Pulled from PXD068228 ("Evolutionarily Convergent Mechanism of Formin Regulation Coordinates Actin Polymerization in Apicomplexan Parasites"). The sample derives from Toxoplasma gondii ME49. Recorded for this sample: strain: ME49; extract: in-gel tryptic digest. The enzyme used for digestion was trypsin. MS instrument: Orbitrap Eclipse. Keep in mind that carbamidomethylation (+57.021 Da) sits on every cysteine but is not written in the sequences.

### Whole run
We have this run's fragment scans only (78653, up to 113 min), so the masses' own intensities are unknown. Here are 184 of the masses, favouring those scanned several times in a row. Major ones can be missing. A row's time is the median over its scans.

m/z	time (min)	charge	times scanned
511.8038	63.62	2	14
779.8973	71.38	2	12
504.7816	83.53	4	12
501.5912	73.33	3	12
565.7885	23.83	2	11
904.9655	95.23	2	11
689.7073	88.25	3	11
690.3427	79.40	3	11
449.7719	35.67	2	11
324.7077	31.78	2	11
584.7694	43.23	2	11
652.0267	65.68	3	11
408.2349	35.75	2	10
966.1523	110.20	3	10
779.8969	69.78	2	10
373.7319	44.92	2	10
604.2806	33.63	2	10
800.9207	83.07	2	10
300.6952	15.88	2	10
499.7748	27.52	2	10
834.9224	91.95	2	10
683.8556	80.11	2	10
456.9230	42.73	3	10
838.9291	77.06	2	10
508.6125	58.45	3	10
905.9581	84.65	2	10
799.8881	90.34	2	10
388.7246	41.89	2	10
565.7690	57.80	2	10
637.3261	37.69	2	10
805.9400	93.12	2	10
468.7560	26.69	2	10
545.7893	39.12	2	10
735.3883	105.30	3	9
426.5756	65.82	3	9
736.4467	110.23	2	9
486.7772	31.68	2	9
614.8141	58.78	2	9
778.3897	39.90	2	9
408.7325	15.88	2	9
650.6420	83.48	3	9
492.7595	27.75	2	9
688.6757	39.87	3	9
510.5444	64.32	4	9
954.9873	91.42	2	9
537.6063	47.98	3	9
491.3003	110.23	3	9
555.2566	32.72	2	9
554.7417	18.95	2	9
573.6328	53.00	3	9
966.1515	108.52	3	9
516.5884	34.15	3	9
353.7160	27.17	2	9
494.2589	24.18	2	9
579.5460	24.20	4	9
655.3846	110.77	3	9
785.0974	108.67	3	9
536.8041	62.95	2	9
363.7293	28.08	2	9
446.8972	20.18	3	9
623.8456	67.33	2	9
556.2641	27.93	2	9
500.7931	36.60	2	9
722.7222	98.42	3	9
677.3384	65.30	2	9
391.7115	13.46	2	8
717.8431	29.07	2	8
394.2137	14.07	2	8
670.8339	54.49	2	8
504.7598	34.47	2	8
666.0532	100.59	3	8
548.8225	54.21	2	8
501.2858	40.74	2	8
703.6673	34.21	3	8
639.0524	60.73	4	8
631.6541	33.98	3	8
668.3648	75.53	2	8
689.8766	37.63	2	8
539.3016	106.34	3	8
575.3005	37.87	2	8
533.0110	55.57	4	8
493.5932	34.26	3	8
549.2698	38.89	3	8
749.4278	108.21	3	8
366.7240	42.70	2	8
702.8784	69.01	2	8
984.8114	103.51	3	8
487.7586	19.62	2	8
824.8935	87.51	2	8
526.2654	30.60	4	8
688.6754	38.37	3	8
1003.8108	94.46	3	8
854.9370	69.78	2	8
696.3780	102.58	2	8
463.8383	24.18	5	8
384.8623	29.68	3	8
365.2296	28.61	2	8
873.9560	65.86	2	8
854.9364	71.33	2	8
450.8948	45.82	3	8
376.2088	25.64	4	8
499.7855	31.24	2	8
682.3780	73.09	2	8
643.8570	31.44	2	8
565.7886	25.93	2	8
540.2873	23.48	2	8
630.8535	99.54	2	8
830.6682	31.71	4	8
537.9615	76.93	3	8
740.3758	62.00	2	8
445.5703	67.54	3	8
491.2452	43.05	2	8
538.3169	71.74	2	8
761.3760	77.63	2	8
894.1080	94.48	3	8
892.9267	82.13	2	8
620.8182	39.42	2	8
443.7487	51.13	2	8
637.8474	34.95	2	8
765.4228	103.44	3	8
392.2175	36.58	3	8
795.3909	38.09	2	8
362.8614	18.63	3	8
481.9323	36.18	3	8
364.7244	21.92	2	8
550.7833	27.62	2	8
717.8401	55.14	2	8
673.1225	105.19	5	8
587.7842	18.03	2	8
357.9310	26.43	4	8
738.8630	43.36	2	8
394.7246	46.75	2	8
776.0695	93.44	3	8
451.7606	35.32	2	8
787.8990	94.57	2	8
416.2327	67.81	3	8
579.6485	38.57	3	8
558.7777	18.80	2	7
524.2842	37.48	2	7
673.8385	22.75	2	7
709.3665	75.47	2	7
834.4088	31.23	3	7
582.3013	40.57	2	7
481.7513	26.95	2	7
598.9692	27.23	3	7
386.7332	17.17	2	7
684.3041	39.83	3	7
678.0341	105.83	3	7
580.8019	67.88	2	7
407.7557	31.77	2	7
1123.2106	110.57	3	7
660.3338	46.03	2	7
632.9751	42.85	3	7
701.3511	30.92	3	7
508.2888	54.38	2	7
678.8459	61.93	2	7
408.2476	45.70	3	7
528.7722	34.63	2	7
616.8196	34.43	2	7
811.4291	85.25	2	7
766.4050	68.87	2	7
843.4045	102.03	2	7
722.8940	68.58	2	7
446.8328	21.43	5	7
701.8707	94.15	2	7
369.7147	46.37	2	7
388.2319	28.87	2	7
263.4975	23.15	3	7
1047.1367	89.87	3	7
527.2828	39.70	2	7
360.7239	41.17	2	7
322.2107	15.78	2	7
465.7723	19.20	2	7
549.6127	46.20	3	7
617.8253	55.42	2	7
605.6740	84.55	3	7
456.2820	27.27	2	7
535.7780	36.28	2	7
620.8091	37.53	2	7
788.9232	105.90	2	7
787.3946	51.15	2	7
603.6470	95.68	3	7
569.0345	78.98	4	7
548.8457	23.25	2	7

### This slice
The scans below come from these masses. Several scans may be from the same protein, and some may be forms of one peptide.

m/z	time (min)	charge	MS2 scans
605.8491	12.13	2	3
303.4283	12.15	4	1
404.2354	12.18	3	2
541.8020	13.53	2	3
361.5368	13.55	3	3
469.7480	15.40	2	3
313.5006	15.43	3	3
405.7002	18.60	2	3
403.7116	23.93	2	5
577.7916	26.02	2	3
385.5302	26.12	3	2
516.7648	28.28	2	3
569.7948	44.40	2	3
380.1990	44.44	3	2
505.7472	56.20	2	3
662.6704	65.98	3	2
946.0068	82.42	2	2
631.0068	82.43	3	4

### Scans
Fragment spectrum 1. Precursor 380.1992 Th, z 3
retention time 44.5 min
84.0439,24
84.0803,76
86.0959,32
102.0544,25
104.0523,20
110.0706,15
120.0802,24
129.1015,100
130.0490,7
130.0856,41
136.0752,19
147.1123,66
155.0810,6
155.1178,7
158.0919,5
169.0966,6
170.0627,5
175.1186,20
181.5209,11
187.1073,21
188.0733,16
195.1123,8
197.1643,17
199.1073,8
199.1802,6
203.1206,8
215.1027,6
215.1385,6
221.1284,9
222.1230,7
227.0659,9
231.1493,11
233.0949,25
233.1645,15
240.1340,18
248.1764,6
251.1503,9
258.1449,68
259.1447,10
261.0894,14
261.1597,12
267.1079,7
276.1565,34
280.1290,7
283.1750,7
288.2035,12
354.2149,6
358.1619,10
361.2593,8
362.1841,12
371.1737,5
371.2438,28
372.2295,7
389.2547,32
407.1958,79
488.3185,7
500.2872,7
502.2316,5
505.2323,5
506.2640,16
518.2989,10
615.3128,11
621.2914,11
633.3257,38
Matched peaks: {"y1": 147.1123, "y2": 276.1565, "y3": 407.1958, "y4": 506.2640, "y5": 621.2914, "b3": 389.2547, "b4": 518.2989, "b5": 633.3257, "y1-H2O": 129.1015, "y1-NH3": 130.0856, "y2-H2O": 258.1449, "b2-NH3": 259.1447, "b3-H2O": 371.2438, "b3-NH3": 372.2295, "b4-H2O": 500.2872, "b5-H2O": 615.3128, "a2": 248.1764, "a3": 361.2593, "int. DV-CO": 187.1073, "int. DV": 215.1027, "int. ME-CO": 233.0949, "int. FL-CO": 233.1645, "int. ME": 261.0894, "int. FL": 261.1597, "int. LED": 358.1619, "int. FLED": 505.2323, "Imm-E-H2O": 84.0439, "Imm-K-NH3": 84.0803, "Imm-L/I": 86.0959, "Imm-E": 102.0544, "Imm-M": 104.0523, "Imm-F": 120.0802}
Candidate peptides:
* KFLEDVMEK - 99%

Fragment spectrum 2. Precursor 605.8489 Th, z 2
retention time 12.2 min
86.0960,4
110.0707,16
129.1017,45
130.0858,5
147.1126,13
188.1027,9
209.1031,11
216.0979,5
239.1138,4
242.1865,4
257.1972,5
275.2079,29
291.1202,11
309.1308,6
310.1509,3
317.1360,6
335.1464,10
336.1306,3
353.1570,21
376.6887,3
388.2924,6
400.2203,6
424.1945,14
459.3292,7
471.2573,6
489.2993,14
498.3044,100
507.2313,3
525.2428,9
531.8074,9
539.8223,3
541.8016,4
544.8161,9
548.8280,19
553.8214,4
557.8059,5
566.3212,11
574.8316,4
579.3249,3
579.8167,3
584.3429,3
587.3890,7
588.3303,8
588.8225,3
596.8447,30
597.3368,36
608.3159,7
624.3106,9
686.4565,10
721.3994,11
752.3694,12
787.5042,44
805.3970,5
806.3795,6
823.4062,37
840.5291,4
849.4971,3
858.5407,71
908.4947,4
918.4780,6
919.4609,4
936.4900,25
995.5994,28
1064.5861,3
Matched peaks: {"y1": 147.1126, "y2": 275.2079, "y3": 388.2924, "y4": 459.3292, "y5": 587.3890, "y6": 686.4565, "y7": 787.5042, "y8": 858.5407, "y9": 995.5994, "y9++": 498.3044, "y10++": 548.8280, "b2": 216.0979, "b3": 353.1570, "b4": 424.1945, "b5": 525.2428, "b6": 624.3106, "b7": 752.3694, "b7++": 376.6887, "b8": 823.4062, "b9": 936.4900, "b10": 1064.5861, "y1-H2O": 129.1017, "y1-NH3": 130.0858, "y2-H2O": 257.1972, "y8-H2O": 840.5291, "y9-H2O++": 489.2993, "y10-H2O++": 539.8223, "b3-H2O": 335.1464, "b3-NH3": 336.1306, "b5-H2O": 507.2313, "b8-H2O": 805.3970, "b8-NH3": 806.3795, "b9-H2O": 918.4780, "b9-NH3": 919.4609, "a2": 188.1027, "a9": 908.4947, "prec-H2O++": 596.8447, "prec-NH3++": 597.3368, "int. HA": 209.1031, "int. TH": 239.1138, "int. IK": 242.1865, "int. THA": 310.1509, "int. ATVQ": 400.2203, "Imm-L/I": 86.0960, "Imm-H": 110.0707}
Candidate peptides:
* NTHATVQAIKK - 99%

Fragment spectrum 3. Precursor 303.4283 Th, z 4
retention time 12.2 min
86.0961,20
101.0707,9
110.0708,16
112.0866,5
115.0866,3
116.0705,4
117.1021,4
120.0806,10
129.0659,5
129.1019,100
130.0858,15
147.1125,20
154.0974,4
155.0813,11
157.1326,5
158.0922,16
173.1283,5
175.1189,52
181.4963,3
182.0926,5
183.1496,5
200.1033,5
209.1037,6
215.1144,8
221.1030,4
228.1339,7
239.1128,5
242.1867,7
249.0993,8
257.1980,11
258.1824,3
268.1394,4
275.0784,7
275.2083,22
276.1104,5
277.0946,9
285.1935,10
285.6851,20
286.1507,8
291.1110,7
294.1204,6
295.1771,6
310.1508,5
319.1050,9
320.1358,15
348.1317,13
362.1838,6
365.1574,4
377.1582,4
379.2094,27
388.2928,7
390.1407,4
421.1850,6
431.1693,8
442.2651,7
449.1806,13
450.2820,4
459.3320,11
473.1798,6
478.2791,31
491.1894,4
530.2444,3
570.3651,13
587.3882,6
The same neutral mass as scan 2, at another charge and at about the same time. Recurring here: that scan's y1, y2, y3, y4 and y5.
Matched peaks: {"y1": 147.1125, "y2": 275.2083, "y3": 388.2928, "y4": 459.3320, "y5": 587.3882, "y1-H2O": 129.1019, "y1-NH3": 130.0858, "y2-H2O": 257.1980, "y2-NH3": 258.1824, "y5-NH3": 570.3651, "y5-NH3++": 285.6851, "int. THA": 310.1508, "Imm-L/I": 86.0961, "Imm-Q": 101.0707, "Imm-H": 110.0708}
Candidate peptides:
* NTHATVQAIKK - 99%

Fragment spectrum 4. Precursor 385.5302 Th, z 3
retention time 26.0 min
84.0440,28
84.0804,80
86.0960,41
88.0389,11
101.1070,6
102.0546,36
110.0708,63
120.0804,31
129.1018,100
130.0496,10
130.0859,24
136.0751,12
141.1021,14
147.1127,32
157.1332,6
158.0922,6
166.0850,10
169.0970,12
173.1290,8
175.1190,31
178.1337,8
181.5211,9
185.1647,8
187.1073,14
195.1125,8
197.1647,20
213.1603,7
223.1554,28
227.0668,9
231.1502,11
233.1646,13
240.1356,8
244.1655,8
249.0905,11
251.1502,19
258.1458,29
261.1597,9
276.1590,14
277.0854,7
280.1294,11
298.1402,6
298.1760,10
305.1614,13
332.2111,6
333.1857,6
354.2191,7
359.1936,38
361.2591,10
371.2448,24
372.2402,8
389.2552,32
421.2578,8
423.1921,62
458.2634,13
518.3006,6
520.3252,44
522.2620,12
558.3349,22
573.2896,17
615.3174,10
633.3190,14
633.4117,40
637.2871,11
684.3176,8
Compared with scan 1, the neutral mass is about 15.99 Da heavier. The peaks in common include scan 1's b3, b4, b5, y1 and y2. Shifted by that mass: that scan's y3 to 423.1921, y4 to 522.2620, y5 to 637.2871.
Matched peaks: {"y1": 147.1127, "y2": 276.1590, "y3": 423.1921, "y4": 522.2620, "y5": 637.2871, "b3": 389.2552, "b4": 518.3006, "b5": 633.3190, "y1-H2O": 129.1018, "y1-NH3": 130.0859, "y2-H2O": 258.1458, "y3-CH4SO": 359.1936, "y4-CH4SO": 458.2634, "y5-CH4SO": 573.2896, "b3-H2O": 371.2448, "b5-H2O": 615.3174, "a1": 101.1070, "a3": 361.2591, "Imm-E-H2O": 84.0440, "Imm-K-NH3": 84.0804, "Imm-L/I": 86.0960, "Imm-D": 88.0389, "Imm-E": 102.0546, "Imm-F": 120.0804}
Candidate peptides:
* KFLEDVM[+15.9949]EK - 99%

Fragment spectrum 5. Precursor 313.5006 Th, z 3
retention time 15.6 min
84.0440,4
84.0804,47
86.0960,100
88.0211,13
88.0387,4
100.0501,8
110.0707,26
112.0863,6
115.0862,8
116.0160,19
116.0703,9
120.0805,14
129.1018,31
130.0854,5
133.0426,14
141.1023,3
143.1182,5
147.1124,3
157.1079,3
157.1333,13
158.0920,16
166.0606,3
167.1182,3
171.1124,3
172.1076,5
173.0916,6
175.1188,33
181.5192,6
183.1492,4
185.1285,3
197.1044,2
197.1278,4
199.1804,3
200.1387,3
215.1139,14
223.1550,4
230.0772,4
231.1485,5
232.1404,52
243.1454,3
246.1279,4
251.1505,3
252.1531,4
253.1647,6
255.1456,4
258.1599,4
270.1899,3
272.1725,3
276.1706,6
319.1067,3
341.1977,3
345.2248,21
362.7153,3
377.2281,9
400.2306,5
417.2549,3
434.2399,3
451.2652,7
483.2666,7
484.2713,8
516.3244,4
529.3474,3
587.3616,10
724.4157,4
Matched peaks: {"y1": 175.1188, "y2": 232.1404, "y3": 345.2248, "b2": 276.1706, "b4": 434.2399, "y1-H2O": 157.1079, "y1-NH3": 158.0920, "y2-NH3": 215.1139, "b2-H2O": 258.1599, "int. IG-CO": 143.1182, "int. IG": 171.1124, "int. TGC": 319.1067, "Imm-K-NH3": 84.0804, "Imm-L/I": 86.0960, "Imm-R-NH3": 112.0863, "Imm-F": 120.0805, "Imm-C(cam)": 133.0426}
Candidate peptides:
* KFTGCIGR - 99%

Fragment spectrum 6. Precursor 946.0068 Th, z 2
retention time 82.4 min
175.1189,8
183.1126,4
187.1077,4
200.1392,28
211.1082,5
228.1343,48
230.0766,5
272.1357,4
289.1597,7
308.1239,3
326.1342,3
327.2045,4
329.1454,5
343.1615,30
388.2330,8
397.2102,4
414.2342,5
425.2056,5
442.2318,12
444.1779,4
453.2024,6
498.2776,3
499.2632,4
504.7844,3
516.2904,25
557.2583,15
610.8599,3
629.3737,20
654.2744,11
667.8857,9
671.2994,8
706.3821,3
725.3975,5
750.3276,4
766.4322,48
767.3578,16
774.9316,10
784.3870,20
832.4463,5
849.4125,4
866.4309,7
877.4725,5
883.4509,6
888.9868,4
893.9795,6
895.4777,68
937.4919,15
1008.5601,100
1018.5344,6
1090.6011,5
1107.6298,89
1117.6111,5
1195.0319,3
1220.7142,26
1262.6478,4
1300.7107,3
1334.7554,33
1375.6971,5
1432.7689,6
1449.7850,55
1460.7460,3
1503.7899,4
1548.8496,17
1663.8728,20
Matched peaks: {"y1": 175.1189, "y2": 289.1597, "y3": 388.2330, "y4": 516.2904, "y5": 629.3737, "y6": 766.4322, "y7": 895.4777, "y8": 1008.5601, "y8++": 504.7844, "y9": 1107.6298, "y10": 1220.7142, "y10++": 610.8599, "y11": 1334.7554, "y11++": 667.8857, "y12": 1449.7850, "y12++": 725.3975, "y13": 1548.8496, "y13++": 774.9316, "y14": 1663.8728, "y14++": 832.4463, "y15++": 888.9868, "b2": 228.1343, "b3": 343.1615, "b4": 442.2318, "b5": 557.2583, "b6": 671.2994, "b7": 784.3870, "b8": 883.4509, "b11": 1262.6478, "b13": 1503.7899, "y2-NH3": 272.1357, "y4-H2O": 498.2776, "y4-NH3": 499.2632, "y7-H2O": 877.4725, "y9-NH3": 1090.6011, "y12-NH3": 1432.7689, "b2-NH3": 211.1082, "b3-NH3": 326.1342, "b4-NH3": 425.2056, "b6-NH3": 654.2744, "b7-NH3": 767.3578, "b8-NH3": 866.4309, "a2": 200.1392, "a4": 414.2342, "prec-NH3++": 937.4919, "int. DN": 230.0766, "int. NLV": 327.2045, "int. VDN": 329.1454}
Candidate peptides:
* NLDVDNLVIEHIQVNR - 99%

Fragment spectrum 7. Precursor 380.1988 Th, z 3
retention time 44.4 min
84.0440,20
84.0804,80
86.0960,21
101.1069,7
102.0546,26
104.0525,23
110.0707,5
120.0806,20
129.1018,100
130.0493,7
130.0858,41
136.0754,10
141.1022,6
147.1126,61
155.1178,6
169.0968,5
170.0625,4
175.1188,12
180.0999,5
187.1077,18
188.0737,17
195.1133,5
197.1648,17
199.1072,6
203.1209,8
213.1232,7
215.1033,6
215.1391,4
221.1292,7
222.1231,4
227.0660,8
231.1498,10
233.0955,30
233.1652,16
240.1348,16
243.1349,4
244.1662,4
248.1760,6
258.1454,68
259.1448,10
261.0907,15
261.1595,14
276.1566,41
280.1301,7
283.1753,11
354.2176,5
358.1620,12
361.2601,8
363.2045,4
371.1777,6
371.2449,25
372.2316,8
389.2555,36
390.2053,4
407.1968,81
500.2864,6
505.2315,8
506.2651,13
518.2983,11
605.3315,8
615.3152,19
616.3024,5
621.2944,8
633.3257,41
Same precursor as scan 1 and at about the same time. The peaks in common include scan 1's b3, b4, b5, y1, y2, y3, y4 and y5.
Matched peaks: {"y1": 147.1126, "y2": 276.1566, "y3": 407.1968, "y4": 506.2651, "y5": 621.2944, "b3": 389.2555, "b4": 518.2983, "b5": 633.3257, "y1-H2O": 129.1018, "y1-NH3": 130.0858, "y2-H2O": 258.1454, "b2-NH3": 259.1448, "b3-H2O": 371.2449, "b3-NH3": 372.2316, "b4-H2O": 500.2864, "b5-H2O": 615.3152, "b5-NH3": 616.3024, "a1": 101.1069, "a2": 248.1760, "a3": 361.2601, "a5": 605.3315, "int. DV-CO": 187.1077, "int. DV": 215.1033, "int. LE-CO": 215.1391, "int. ME-CO": 233.0955, "int. FL-CO": 233.1652, "int. LE": 243.1349, "int. ME": 261.0907, "int. FL": 261.1595, "int. LED": 358.1620, "int. FLE": 390.2053, "int. FLED": 505.2315, "Imm-E-H2O": 84.0440, "Imm-K-NH3": 84.0804, "Imm-L/I": 86.0960, "Imm-E": 102.0546, "Imm-M": 104.0525, "Imm-F": 120.0806}
Candidate peptides:
* KFLEDVMEK - 99%

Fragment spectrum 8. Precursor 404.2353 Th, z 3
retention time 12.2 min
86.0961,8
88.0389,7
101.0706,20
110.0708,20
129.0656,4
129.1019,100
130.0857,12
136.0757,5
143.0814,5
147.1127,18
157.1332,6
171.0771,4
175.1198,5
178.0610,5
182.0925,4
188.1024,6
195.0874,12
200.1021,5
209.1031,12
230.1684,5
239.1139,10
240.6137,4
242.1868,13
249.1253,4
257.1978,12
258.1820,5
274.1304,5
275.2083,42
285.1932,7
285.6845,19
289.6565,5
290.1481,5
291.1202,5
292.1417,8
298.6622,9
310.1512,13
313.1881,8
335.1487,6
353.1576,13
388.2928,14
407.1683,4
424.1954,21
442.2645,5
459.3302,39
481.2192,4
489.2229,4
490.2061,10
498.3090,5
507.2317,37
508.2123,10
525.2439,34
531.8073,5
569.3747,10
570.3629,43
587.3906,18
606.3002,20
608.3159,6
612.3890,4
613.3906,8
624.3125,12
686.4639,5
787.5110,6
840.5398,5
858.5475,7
The same neutral mass as scan 3, in a different charge state and at about the same time. Shared peaks include that scan's y1, y2, y3, y4 and y5.
Matched peaks: {"y1": 147.1127, "y2": 275.2083, "y3": 388.2928, "y4": 459.3302, "y4++": 230.1684, "y5": 587.3906, "y6": 686.4639, "y7": 787.5110, "y8": 858.5475, "y9++": 498.3090, "b3": 353.1576, "b4": 424.1954, "b5": 525.2439, "b6": 624.3125, "y1-H2O": 129.1019, "y1-NH3": 130.0857, "y2-H2O": 257.1978, "y2-NH3": 258.1820, "y5-NH3": 570.3629, "y5-NH3++": 285.6845, "y8-H2O": 840.5398, "b3-H2O": 335.1487, "b4-NH3": 407.1683, "b5-H2O": 507.2317, "b5-NH3": 508.2123, "b6-H2O": 606.3002, "a2": 188.1024, "int. QA": 200.1021, "int. HA": 209.1031, "int. TH": 239.1139, "int. IK": 242.1868, "int. THA-H2O": 292.1417, "int. THA": 310.1512, "int. QAI": 313.1881, "Imm-L/I": 86.0961, "Imm-Q": 101.0706, "Imm-H": 110.0708}
Candidate peptides:
* NTHATVQAIKK - 99%

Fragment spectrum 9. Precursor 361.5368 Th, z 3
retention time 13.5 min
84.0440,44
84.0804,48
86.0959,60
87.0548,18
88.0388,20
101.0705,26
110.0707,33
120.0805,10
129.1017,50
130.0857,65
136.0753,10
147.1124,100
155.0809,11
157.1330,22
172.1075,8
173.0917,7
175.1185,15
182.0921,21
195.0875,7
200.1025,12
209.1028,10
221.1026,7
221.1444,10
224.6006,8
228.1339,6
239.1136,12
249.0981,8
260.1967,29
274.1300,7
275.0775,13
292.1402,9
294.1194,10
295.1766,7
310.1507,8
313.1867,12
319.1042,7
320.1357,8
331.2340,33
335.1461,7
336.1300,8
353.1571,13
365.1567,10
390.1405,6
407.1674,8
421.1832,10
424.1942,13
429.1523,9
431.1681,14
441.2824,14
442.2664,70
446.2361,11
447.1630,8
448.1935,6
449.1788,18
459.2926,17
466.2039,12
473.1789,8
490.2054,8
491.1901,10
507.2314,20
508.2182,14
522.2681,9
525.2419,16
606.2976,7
Relative to scan 2, this peptide measures about 128.09 Da lighter. Recurring here: scan 2's b3, b4, b5 and y1. Moved by the same mass: scan 2's y3 to 260.1967 (y2 here), y4 to 331.2340 (y3 here), y5 to 459.2926 (y4 here).
Matched peaks: {"y1": 147.1124, "y2": 260.1967, "y3": 331.2340, "y4": 459.2926, "b3": 353.1571, "b4": 424.1942, "b5": 525.2419, "y1-H2O": 129.1017, "y1-NH3": 130.0857, "y4-H2O": 441.2824, "y4-NH3": 442.2664, "b3-H2O": 335.1461, "b3-NH3": 336.1300, "b4-NH3": 407.1674, "b5-H2O": 507.2314, "b5-NH3": 508.2182, "b6-H2O": 606.2976, "a1": 87.0548, "int. AT-H2O": 155.0809, "int. QA-CO": 172.1075, "int. AT": 173.0917, "int. QA": 200.1025, "int. HA": 209.1028, "int. TH-H2O": 221.1026, "int. VQ": 228.1339, "int. TH": 239.1136, "int. THA-H2O": 292.1402, "int. THA": 310.1507, "int. QAI": 313.1867, "Imm-Q-NH3": 84.0440, "Imm-K-NH3": 84.0804, "Imm-L/I": 86.0959, "Imm-Q": 101.0705, "Imm-H": 110.0707}
Candidate peptides:
* NTHATVQAIK - 99%

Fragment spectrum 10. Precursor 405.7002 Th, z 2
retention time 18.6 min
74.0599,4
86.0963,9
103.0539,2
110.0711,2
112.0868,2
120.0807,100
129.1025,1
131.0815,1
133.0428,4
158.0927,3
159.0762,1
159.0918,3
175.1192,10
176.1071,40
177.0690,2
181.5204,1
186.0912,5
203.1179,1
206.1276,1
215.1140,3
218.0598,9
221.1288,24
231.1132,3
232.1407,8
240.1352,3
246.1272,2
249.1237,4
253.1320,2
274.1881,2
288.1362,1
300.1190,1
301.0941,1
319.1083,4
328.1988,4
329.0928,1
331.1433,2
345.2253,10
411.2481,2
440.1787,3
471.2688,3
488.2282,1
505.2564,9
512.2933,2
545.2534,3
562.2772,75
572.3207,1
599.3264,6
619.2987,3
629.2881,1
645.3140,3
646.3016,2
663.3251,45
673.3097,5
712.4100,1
Relative to scan 5, the neutral mass is about 128.09 Da lighter. The peaks in common include scan 5's y1, y2 and y3.
Matched peaks: {"y1": 175.1192, "y2": 232.1407, "y3": 345.2253, "y4": 505.2564, "y4++": 253.1320, "y5": 562.2772, "y6": 663.3251, "b2": 249.1237, "y1-NH3": 158.0927, "y2-NH3": 215.1140, "y3-NH3": 328.1988, "y4-NH3": 488.2282, "y5-NH3": 545.2534, "y6-H2O": 645.3140, "y6-NH3": 646.3016, "b2-H2O": 231.1132, "b3-H2O": 288.1362, "a2": 221.1288, "int. TG-CO": 131.0815, "int. TG": 159.0762, "int. GC": 218.0598, "int. TGC": 319.1083, "int. GCI": 331.1433, "Imm-T": 74.0599, "Imm-L/I": 86.0963, "Imm-R-NH3": 112.0868, "Imm-F": 120.0807, "Imm-C(cam)": 133.0428}
Candidate peptides:
* FTGCIGR - 99%
Looks chimeric with: M[+15.9949]GPSDISTHVR/3 at m/z 405.86, with y2 274.1881, y3 411.2481, y4 512.2933, y5 599.3264, y6 712.4100

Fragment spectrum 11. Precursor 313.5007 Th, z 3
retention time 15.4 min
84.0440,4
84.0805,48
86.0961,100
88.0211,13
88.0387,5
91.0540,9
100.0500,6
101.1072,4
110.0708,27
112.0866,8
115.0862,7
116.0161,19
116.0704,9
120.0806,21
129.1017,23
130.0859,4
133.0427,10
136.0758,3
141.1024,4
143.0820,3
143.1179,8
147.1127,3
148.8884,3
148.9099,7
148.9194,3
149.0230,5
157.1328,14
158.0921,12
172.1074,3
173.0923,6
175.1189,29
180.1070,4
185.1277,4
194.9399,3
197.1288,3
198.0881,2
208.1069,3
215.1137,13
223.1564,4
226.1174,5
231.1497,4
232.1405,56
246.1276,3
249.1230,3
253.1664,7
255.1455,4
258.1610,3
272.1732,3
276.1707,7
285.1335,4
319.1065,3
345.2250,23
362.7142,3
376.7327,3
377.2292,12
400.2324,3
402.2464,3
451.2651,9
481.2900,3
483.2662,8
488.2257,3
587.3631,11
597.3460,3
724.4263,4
The same precursor as scan 5 and at about the same time. Shared peaks include that scan's b2, y1, y2 and y3.
Matched peaks: {"y1": 175.1189, "y2": 232.1405, "y3": 345.2250, "b2": 276.1707, "y1-NH3": 158.0921, "y2-NH3": 215.1137, "y4-NH3": 488.2257, "b2-H2O": 258.1610, "b3-H2O++": 180.1070, "a1": 101.1072, "int. FT": 249.1230, "int. TGC": 319.1065, "Imm-K-NH3": 84.0805, "Imm-L/I": 86.0961, "Imm-R-NH3": 112.0866, "Imm-F": 120.0806, "Imm-C(cam)": 133.0427}
Candidate peptides:
* KFTGCIGR - 95%

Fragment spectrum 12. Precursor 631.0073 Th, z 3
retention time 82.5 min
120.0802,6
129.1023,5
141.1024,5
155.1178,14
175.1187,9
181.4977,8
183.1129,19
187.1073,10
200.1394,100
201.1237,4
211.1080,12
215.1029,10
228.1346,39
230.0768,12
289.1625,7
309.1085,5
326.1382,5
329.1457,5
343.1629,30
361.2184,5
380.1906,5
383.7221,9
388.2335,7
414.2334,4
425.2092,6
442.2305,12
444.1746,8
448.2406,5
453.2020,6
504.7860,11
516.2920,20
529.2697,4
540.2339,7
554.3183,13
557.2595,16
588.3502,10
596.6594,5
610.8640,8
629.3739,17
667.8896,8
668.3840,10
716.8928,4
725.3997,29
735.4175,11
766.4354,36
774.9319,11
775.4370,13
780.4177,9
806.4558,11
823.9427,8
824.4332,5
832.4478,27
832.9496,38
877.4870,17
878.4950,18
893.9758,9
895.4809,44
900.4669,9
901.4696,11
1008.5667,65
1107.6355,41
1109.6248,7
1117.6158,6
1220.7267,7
The same neutral mass as scan 6, in a different charge state and at about the same time. Shared peaks include that scan's y8++, y9, y10, y10++, y11++, y12++, y13++ and y14++.
Matched peaks: {"y1": 175.1187, "y2": 289.1625, "y3": 388.2335, "y4": 516.2920, "y5": 629.3739, "y6": 766.4354, "y6++": 383.7221, "y7": 895.4809, "y7++": 448.2406, "y8": 1008.5667, "y8++": 504.7860, "y9": 1107.6355, "y9++": 554.3183, "y10": 1220.7267, "y10++": 610.8640, "y11++": 667.8896, "y12++": 725.3997, "y13++": 774.9319, "y14++": 832.4478, "b2": 228.1346, "b3": 343.1629, "b4": 442.2305, "b5": 557.2595, "y12-NH3++": 716.8928, "y14-NH3++": 823.9427, "b2-NH3": 211.1080, "b3-NH3": 326.1382, "b4-NH3": 425.2092, "b5-NH3": 540.2339, "a2": 200.1394, "int. DV-CO": 187.1073, "int. DV": 215.1029, "int. DN": 230.0768, "int. VDN": 329.1457, "int. DVDN": 444.1746, "y13++ 13C": 775.4370, "y14++ 13C": 832.9496}
Candidate peptides:
* NLDVDNLVIEHIQVNR - 99%

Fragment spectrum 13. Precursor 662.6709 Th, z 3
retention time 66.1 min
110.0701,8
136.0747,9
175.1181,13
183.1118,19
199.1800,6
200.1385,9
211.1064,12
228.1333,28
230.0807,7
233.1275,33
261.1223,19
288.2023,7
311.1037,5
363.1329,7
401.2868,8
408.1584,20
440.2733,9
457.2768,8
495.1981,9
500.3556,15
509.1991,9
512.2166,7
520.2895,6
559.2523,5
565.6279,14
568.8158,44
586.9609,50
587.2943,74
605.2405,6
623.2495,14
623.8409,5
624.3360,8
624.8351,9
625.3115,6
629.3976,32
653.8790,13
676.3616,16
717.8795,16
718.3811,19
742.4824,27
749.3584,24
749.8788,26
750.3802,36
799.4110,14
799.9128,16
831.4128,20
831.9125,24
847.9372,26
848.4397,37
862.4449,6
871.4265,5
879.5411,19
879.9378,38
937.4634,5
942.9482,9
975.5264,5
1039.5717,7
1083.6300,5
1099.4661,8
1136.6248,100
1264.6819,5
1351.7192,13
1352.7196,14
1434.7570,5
Matched peaks: {"y1": 175.1181, "y2": 288.2023, "y3": 401.2868, "y4": 500.3556, "y5": 629.3976, "y6": 742.4824, "y7": 879.5411, "y7++": 440.2733, "y8": 1039.5717, "y8++": 520.2895, "y9": 1136.6248, "y9++": 568.8158, "y10": 1264.6819, "y11": 1351.7192, "y11++": 676.3616, "y12++": 749.8788, "y13++": 831.4128, "y14++": 879.9378, "y14+++": 586.9609, "b2": 228.1333, "y10-H2O++": 623.8409, "y10-NH3++": 624.3360, "y12-CH4SO": 1434.7570, "y12-CH4SO++": 717.8795, "y13-CH4SO++": 799.4110, "y14-CH4SO++": 847.9372, "y14-NH3++": 871.4265, "b2-NH3": 211.1064, "a2": 200.1385, "int. PY-CO": 233.1275, "int. PY": 261.1223, "int. YM[+15.9949]": 311.1037, "int. M[+15.9949]SQ": 363.1329, "int. PYM[+15.9949]": 408.1584, "int. PYM[+15.9949]SQ": 623.2495, "Imm-H": 110.0701, "Imm-Y": 136.0747, "y14+++ 13C": 587.2943, "y10-NH3++ 13C": 624.8351, "y12-CH4SO++ 13C": 718.3811, "y12++ 13C": 750.3802, "y13-CH4SO++ 13C": 799.9128, "y13++ 13C": 831.9125, "y14-CH4SO++ 13C": 848.4397, "y11 13C": 1352.7196}
Candidate peptides:
* INPYM[+15.9949]SQPCHIEVILR - 99%

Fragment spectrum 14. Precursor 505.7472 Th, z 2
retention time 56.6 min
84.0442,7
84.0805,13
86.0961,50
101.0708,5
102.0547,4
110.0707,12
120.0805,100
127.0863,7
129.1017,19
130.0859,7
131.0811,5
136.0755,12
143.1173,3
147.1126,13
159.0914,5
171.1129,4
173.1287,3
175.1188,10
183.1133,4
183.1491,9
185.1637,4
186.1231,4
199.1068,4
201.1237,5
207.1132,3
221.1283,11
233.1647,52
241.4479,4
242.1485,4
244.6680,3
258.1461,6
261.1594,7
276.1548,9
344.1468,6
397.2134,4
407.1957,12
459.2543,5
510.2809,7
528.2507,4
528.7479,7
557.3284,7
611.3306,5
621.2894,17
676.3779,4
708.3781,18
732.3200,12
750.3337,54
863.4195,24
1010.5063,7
Compared with scan 7, this peptide measures about 128.09 Da lighter. The peaks in common include scan 7's y1, y2, y3 and y5. Shifted by that mass: scan 7's b3 to 261.1594 (b2 here).
Matched peaks: {"y1": 147.1126, "y2": 276.1548, "y3": 407.1957, "y5": 621.2894, "y6": 750.3337, "y7": 863.4195, "b2": 261.1594, "y1-H2O": 129.1017, "y1-NH3": 130.0859, "y2-H2O": 258.1461, "y6-H2O": 732.3200, "a2": 233.1647, "int. EDV": 344.1468, "Imm-E-H2O": 84.0442, "Imm-K-NH3": 84.0805, "Imm-L/I": 86.0961, "Imm-E": 102.0547, "Imm-F": 120.0805}
Candidate peptides:
* FLEDVMEK - 99%

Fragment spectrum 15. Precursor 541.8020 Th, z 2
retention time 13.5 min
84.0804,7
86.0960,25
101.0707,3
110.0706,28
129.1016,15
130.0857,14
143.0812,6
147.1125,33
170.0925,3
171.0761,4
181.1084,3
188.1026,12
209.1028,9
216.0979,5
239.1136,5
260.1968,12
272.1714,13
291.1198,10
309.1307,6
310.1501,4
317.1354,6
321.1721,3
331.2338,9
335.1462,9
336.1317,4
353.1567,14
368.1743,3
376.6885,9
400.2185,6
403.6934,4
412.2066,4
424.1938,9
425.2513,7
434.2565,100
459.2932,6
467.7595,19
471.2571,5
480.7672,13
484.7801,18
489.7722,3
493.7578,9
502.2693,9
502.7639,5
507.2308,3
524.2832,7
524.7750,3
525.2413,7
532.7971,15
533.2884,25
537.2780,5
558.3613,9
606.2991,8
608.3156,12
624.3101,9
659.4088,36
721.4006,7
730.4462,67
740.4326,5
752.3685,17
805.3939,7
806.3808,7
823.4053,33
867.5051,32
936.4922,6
The same neutral mass as scan 9, in a different charge state and at about the same time. Shared peaks include that scan's b3, b4, b5, y1, y2, y3 and y4.
Matched peaks: {"y1": 147.1125, "y2": 260.1968, "y3": 331.2338, "y4": 459.2932, "y5": 558.3613, "y6": 659.4088, "y7": 730.4462, "y8": 867.5051, "y8++": 434.2565, "y9++": 484.7801, "b2": 216.0979, "b3": 353.1567, "b4": 424.1938, "b5": 525.2413, "b6": 624.3101, "b7": 752.3685, "b7++": 376.6885, "b8": 823.4053, "b8++": 412.2066, "b9": 936.4922, "y1-H2O": 129.1016, "y1-NH3": 130.0857, "y8-H2O++": 425.2513, "b3-H2O": 335.1462, "b3-NH3": 336.1317, "b5-H2O": 507.2308, "b6-H2O": 606.2991, "b7-NH3++": 368.1743, "b8-H2O": 805.3939, "b8-NH3": 806.3808, "b8-NH3++": 403.6934, "a2": 188.1026, "prec-H2O++": 532.7971, "prec-NH3++": 533.2884, "int. HA-CO": 181.1084, "int. HA": 209.1028, "int. TH": 239.1136, "int. THA": 310.1501, "int. ATVQ": 400.2185, "Imm-K-NH3": 84.0804, "Imm-L/I": 86.0960, "Imm-Q": 101.0707, "Imm-H": 110.0706}
Candidate peptides:
* NTHATVQAIK - 99%

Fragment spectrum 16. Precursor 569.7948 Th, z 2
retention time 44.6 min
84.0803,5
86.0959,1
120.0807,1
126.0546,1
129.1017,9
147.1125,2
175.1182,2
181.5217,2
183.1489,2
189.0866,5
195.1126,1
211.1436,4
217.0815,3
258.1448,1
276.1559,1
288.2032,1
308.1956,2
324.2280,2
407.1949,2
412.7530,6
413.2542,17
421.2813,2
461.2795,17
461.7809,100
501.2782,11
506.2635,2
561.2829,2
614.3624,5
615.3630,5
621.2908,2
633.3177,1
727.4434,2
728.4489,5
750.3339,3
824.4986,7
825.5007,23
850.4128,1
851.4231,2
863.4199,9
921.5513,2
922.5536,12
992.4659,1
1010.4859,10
The same neutral mass as scan 7, in a different charge state and at about the same time. Recurring here: that scan's b5, y1, y2, y3, y4 and y5.
Matched peaks: {"y1": 147.1125, "y2": 276.1559, "y3": 407.1949, "y4": 506.2635, "y5": 621.2908, "y6": 750.3339, "y8": 1010.4859, "b5": 633.3177, "b8": 992.4659, "y1-H2O": 129.1017, "y2-H2O": 258.1448, "prec-NH3++": 561.2829, "Imm-K-NH3": 84.0803, "Imm-L/I": 86.0959, "Imm-F": 120.0807}
Candidate peptides:
* KFLEDVMEK - 99%

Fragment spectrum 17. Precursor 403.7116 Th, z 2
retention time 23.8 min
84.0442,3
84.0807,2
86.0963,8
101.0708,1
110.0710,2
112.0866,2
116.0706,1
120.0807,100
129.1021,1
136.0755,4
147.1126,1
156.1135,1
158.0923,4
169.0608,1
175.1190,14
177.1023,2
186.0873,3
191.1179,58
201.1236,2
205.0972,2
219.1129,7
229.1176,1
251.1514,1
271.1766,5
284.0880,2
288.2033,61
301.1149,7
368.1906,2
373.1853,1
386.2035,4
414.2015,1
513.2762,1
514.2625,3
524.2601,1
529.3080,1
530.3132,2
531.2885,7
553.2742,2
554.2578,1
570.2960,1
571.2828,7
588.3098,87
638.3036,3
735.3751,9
Matched peaks: {"y1": 175.1190, "y2": 288.2033, "y4": 531.2885, "y5": 588.3098, "y6": 735.3751, "y6++": 368.1906, "b2": 219.1129, "y1-NH3": 158.0923, "y2-NH3": 271.1766, "y3-NH3": 386.2035, "y4-H2O": 513.2762, "y4-NH3": 514.2625, "y5-H2O": 570.2960, "y5-NH3": 571.2828, "a2": 191.1179, "int. FG-CO": 177.1023, "int. GQ": 186.0873, "int. DL-CO": 201.1236, "int. FG": 205.0972, "int. DL": 229.1176, "int. GQD": 301.1149, "int. GQDL": 414.2015, "Imm-Q-NH3": 84.0442, "Imm-L/I": 86.0963, "Imm-Q": 101.0708, "Imm-R-NH3": 112.0866, "Imm-F": 120.0807}
Candidate peptides:
* AFGQDLR - 99%

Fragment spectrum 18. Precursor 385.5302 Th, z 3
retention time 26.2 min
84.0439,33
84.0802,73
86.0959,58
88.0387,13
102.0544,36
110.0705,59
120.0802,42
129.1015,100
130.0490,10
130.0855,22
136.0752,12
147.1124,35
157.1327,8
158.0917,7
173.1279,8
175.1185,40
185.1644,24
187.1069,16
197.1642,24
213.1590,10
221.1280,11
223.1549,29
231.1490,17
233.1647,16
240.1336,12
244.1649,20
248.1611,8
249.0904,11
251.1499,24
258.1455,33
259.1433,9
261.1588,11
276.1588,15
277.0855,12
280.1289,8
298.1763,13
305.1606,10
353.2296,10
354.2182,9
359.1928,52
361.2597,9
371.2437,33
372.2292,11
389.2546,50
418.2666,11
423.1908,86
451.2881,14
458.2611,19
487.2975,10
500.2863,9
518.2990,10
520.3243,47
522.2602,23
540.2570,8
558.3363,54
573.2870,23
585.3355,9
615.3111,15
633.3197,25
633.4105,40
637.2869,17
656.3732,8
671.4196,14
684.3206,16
Same precursor as scan 4 and at about the same time. Shared peaks include that scan's b3, b4, b5, y1, y2, y3, y4 and y5.
Matched peaks: {"y1": 147.1124, "y2": 276.1588, "y3": 423.1908, "y4": 522.2602, "y5": 637.2869, "b3": 389.2546, "b4": 518.2990, "b5": 633.3197, "y1-H2O": 129.1015, "y1-NH3": 130.0855, "y2-H2O": 258.1455, "y3-CH4SO": 359.1928, "y4-CH4SO": 458.2611, "y5-CH4SO": 573.2870, "b2-NH3": 259.1433, "b3-H2O": 371.2437, "b3-NH3": 372.2292, "b4-H2O": 500.2863, "b5-H2O": 615.3111, "a3": 361.2597, "Imm-E-H2O": 84.0439, "Imm-K-NH3": 84.0802, "Imm-L/I": 86.0959, "Imm-D": 88.0387, "Imm-E": 102.0544, "Imm-F": 120.0802}
Candidate peptides:
* KFLEDVM[+15.9949]EK - 99%

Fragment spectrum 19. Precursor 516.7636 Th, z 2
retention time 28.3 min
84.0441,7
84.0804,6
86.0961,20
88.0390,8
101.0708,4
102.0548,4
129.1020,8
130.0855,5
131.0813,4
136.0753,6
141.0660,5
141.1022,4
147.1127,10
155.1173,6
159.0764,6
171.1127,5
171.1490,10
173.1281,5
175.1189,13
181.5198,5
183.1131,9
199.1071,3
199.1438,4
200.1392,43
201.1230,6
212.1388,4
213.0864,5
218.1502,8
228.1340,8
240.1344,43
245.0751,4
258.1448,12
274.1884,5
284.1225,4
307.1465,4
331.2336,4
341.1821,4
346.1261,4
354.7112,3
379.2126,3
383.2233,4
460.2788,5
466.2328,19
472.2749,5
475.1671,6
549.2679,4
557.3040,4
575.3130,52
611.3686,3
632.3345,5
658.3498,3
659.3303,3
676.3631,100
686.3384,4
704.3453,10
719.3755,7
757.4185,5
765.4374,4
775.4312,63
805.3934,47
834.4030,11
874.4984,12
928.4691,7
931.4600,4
Matched peaks: {"y1": 147.1127, "y2": 218.1502, "y3": 331.2336, "y4": 460.2788, "y6": 704.3453, "y7": 805.3934, "b2": 228.1340, "y1-H2O": 129.1020, "y1-NH3": 130.0855, "y2-NH3": 201.1230, "y6-H2O": 686.3384, "a2": 200.1392, "int. TED": 346.1261, "int. TEDE": 475.1671, "Imm-E-H2O": 84.0441, "Imm-K-NH3": 84.0804, "Imm-L/I": 86.0961, "Imm-D": 88.0390, "Imm-E": 102.0548}
Candidate peptides:
* NLTEDELAK - 99%

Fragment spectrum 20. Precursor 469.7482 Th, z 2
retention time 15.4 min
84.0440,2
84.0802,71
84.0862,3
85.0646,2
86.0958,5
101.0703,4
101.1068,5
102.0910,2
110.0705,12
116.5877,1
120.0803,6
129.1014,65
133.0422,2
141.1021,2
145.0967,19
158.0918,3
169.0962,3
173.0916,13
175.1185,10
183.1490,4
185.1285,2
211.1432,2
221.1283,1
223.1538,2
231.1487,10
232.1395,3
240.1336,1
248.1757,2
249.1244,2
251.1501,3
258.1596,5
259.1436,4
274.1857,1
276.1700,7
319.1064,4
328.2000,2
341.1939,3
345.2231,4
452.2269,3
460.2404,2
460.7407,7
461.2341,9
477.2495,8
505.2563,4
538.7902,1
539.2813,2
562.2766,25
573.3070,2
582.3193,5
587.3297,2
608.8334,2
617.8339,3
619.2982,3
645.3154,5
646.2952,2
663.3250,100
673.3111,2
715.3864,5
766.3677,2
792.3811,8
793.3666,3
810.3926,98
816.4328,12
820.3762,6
The same neutral mass as scan 11, at another charge and at about the same time. The peaks in common include that scan's b2, y1, y2 and y3.
Matched peaks: {"y1": 175.1185, "y2": 232.1395, "y3": 345.2231, "y4": 505.2563, "y5": 562.2766, "y6": 663.3250, "y7": 810.3926, "b2": 276.1700, "y1-NH3": 158.0918, "y3-NH3": 328.2000, "y6-H2O": 645.3154, "y6-NH3": 646.2952, "y7-H2O": 792.3811, "y7-NH3": 793.3666, "b2-H2O": 258.1596, "b2-NH3": 259.1436, "a1": 101.1068, "a2": 248.1757, "prec-H2O++": 460.7407, "prec-NH3++": 461.2341, "int. FT-CO": 221.1283, "int. FT": 249.1244, "int. TGC": 319.1064, "Imm-K-NH3": 84.0802, "Imm-L/I": 86.0958, "Imm-F": 120.0803, "Imm-C(cam)": 133.0422}
Candidate peptides:
* KFTGCIGR - 99%

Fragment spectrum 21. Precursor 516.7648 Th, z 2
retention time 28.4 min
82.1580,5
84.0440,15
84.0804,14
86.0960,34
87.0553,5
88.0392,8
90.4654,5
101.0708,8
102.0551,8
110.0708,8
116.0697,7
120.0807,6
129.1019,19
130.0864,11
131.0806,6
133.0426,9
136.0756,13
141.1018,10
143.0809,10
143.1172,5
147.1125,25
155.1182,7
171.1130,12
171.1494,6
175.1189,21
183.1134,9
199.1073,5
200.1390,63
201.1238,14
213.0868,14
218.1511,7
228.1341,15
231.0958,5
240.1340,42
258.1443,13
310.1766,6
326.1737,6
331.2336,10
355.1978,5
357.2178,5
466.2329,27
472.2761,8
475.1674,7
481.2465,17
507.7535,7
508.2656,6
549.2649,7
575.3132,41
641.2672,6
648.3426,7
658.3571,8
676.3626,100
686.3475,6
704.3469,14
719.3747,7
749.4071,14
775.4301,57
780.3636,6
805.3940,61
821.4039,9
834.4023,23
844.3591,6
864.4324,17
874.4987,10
The same precursor as scan 19 and at about the same time. The peaks in common include scan 19's b2, y1, y2, y3, y6 and y7.
Matched peaks: {"y1": 147.1125, "y2": 218.1511, "y3": 331.2336, "y6": 704.3469, "y7": 805.3940, "b2": 228.1341, "y1-H2O": 129.1019, "y1-NH3": 130.0864, "y2-NH3": 201.1238, "a1": 87.0553, "a2": 200.1390, "prec-H2O++": 507.7535, "int. TEDE": 475.1674, "Imm-E-H2O": 84.0440, "Imm-K-NH3": 84.0804, "Imm-L/I": 86.0960, "Imm-D": 88.0392, "Imm-E": 102.0551}
Candidate peptides:
* NLTEDELAK - 99%

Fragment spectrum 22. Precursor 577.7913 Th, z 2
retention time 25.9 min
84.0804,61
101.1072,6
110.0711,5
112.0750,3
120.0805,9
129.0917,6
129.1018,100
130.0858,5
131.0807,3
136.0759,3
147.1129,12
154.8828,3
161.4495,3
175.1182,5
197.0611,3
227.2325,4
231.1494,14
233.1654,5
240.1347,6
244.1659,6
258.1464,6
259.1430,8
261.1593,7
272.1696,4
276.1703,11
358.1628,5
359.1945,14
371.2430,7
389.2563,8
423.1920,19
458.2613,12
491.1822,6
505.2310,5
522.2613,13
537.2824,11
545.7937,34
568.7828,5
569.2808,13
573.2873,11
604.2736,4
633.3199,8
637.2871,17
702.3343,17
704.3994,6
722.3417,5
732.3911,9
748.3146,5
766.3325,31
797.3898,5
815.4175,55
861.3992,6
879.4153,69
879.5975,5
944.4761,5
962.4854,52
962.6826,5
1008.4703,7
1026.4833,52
Same neutral mass as scan 4, at another charge and at about the same time. The peaks in common include scan 4's b3, b5, y1, y3, y4 and y5.
Matched peaks: {"y1": 147.1129, "y3": 423.1920, "y4": 522.2613, "y5": 637.2871, "y6": 766.3325, "y8": 1026.4833, "b2": 276.1703, "b3": 389.2563, "b5": 633.3199, "b6": 732.3911, "b7": 879.4153, "b8": 1008.4703, "y1-H2O": 129.1018, "y1-NH3": 130.0858, "y2-H2O": 258.1464, "y3-CH4SO": 359.1945, "y4-CH4SO": 458.2613, "y4-NH3": 505.2310, "y5-CH4SO": 573.2873, "y6-CH4SO": 702.3343, "y6-H2O": 748.3146, "y7-CH4SO": 815.4175, "y7-H2O": 861.3992, "y8-CH4SO": 962.4854, "b2-NH3": 259.1430, "b3-H2O": 371.2430, "b8-CH4SO": 944.4761, "a1": 101.1072, "a6": 704.3994, "prec-CH4SO++": 545.7937, "prec-H2O++": 568.7828, "prec-NH3++": 569.2808, "int. FL-CO": 233.1654, "int. FL": 261.1593, "int. LED": 358.1628, "int. EDVM[+15.9949]": 491.1822, "Imm-K-NH3": 84.0804, "Imm-F": 120.0805}
Candidate peptides:
* KFLEDVM[+15.9949]EK - 99%

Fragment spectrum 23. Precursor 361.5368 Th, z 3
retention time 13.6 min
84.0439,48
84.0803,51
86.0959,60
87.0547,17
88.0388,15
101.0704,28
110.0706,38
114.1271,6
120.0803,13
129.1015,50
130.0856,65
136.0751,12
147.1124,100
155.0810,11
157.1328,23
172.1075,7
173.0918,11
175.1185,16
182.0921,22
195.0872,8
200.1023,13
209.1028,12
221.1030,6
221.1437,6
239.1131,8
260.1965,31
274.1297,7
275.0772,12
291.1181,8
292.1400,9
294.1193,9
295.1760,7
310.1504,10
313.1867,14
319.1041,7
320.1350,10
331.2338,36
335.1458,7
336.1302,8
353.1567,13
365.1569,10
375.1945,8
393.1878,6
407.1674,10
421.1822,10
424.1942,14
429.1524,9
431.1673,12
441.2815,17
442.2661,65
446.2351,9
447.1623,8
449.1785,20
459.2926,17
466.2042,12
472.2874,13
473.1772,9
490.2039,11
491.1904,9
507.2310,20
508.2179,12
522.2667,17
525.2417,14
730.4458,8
Same precursor as scan 9 and at about the same time. Shared peaks include scan 9's b3, b4, b5, y1, y2, y3 and y4.
Matched peaks: {"y1": 147.1124, "y2": 260.1965, "y3": 331.2338, "y4": 459.2926, "y7": 730.4458, "b3": 353.1567, "b4": 424.1942, "b5": 525.2417, "y1-H2O": 129.1015, "y1-NH3": 130.0856, "y4-H2O": 441.2815, "y4-NH3": 442.2661, "b3-H2O": 335.1458, "b3-NH3": 336.1302, "b4-NH3": 407.1674, "b5-H2O": 507.2310, "b5-NH3": 508.2179, "a1": 87.0547, "int. AT-H2O": 155.0810, "int. QA-CO": 172.1075, "int. AT": 173.0918, "int. QA": 200.1023, "int. HA": 209.1028, "int. TH-H2O": 221.1030, "int. TH": 239.1131, "int. THA-H2O": 292.1400, "int. THA": 310.1504, "int. QAI": 313.1867, "Imm-Q-NH3": 84.0439, "Imm-K-NH3": 84.0803, "Imm-L/I": 86.0959, "Imm-Q": 101.0704, "Imm-H": 110.0706}
Candidate peptides:
* NTHATVQAIK - 99%

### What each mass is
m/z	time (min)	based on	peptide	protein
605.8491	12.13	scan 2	NTHATVQAIKK	RPL17
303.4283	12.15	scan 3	NTHATVQAIKK	RPL17
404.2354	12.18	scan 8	NTHATVQAIKK	RPL17
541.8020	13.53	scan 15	NTHATVQAIK	RPL17
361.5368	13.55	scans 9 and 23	NTHATVQAIK	RPL17
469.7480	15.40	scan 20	KFTGCIGR	RPL17
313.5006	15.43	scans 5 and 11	KFTGCIGR	RPL17
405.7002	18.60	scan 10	FTGCIGR	RPL17
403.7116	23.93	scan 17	AFGQDLR	RPL17
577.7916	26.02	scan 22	KFLEDVM[+15.9949]EK	RPL17
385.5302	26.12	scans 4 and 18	KFLEDVM[+15.9949]EK	RPL17
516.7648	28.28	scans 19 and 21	NLTEDELAK	GPM2
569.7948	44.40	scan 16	KFLEDVMEK	RPL17
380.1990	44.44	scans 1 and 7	KFLEDVMEK	RPL17
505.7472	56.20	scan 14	FLEDVMEK	RPL17
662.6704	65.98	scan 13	INPYM[+15.9949]SQPCHIEVILR	RPL17
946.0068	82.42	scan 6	NLDVDNLVIEHIQVNR	RPL17
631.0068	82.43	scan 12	NLDVDNLVIEHIQVNR	RPL17

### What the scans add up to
- Scans 1, 2, 3, 4, 5, 6, 7, 8, 9, 10, 11, 12, 13, 14, 15, 16, 17, 18, 20, 22 and 23: 9 peptides of Ribosomal protein RPL17 (RPL17, A0A125YQZ8). These scans cover residues 17-23, 28-38, 52-60, 68-75, 112-127 and 142-157 of its 195 residues.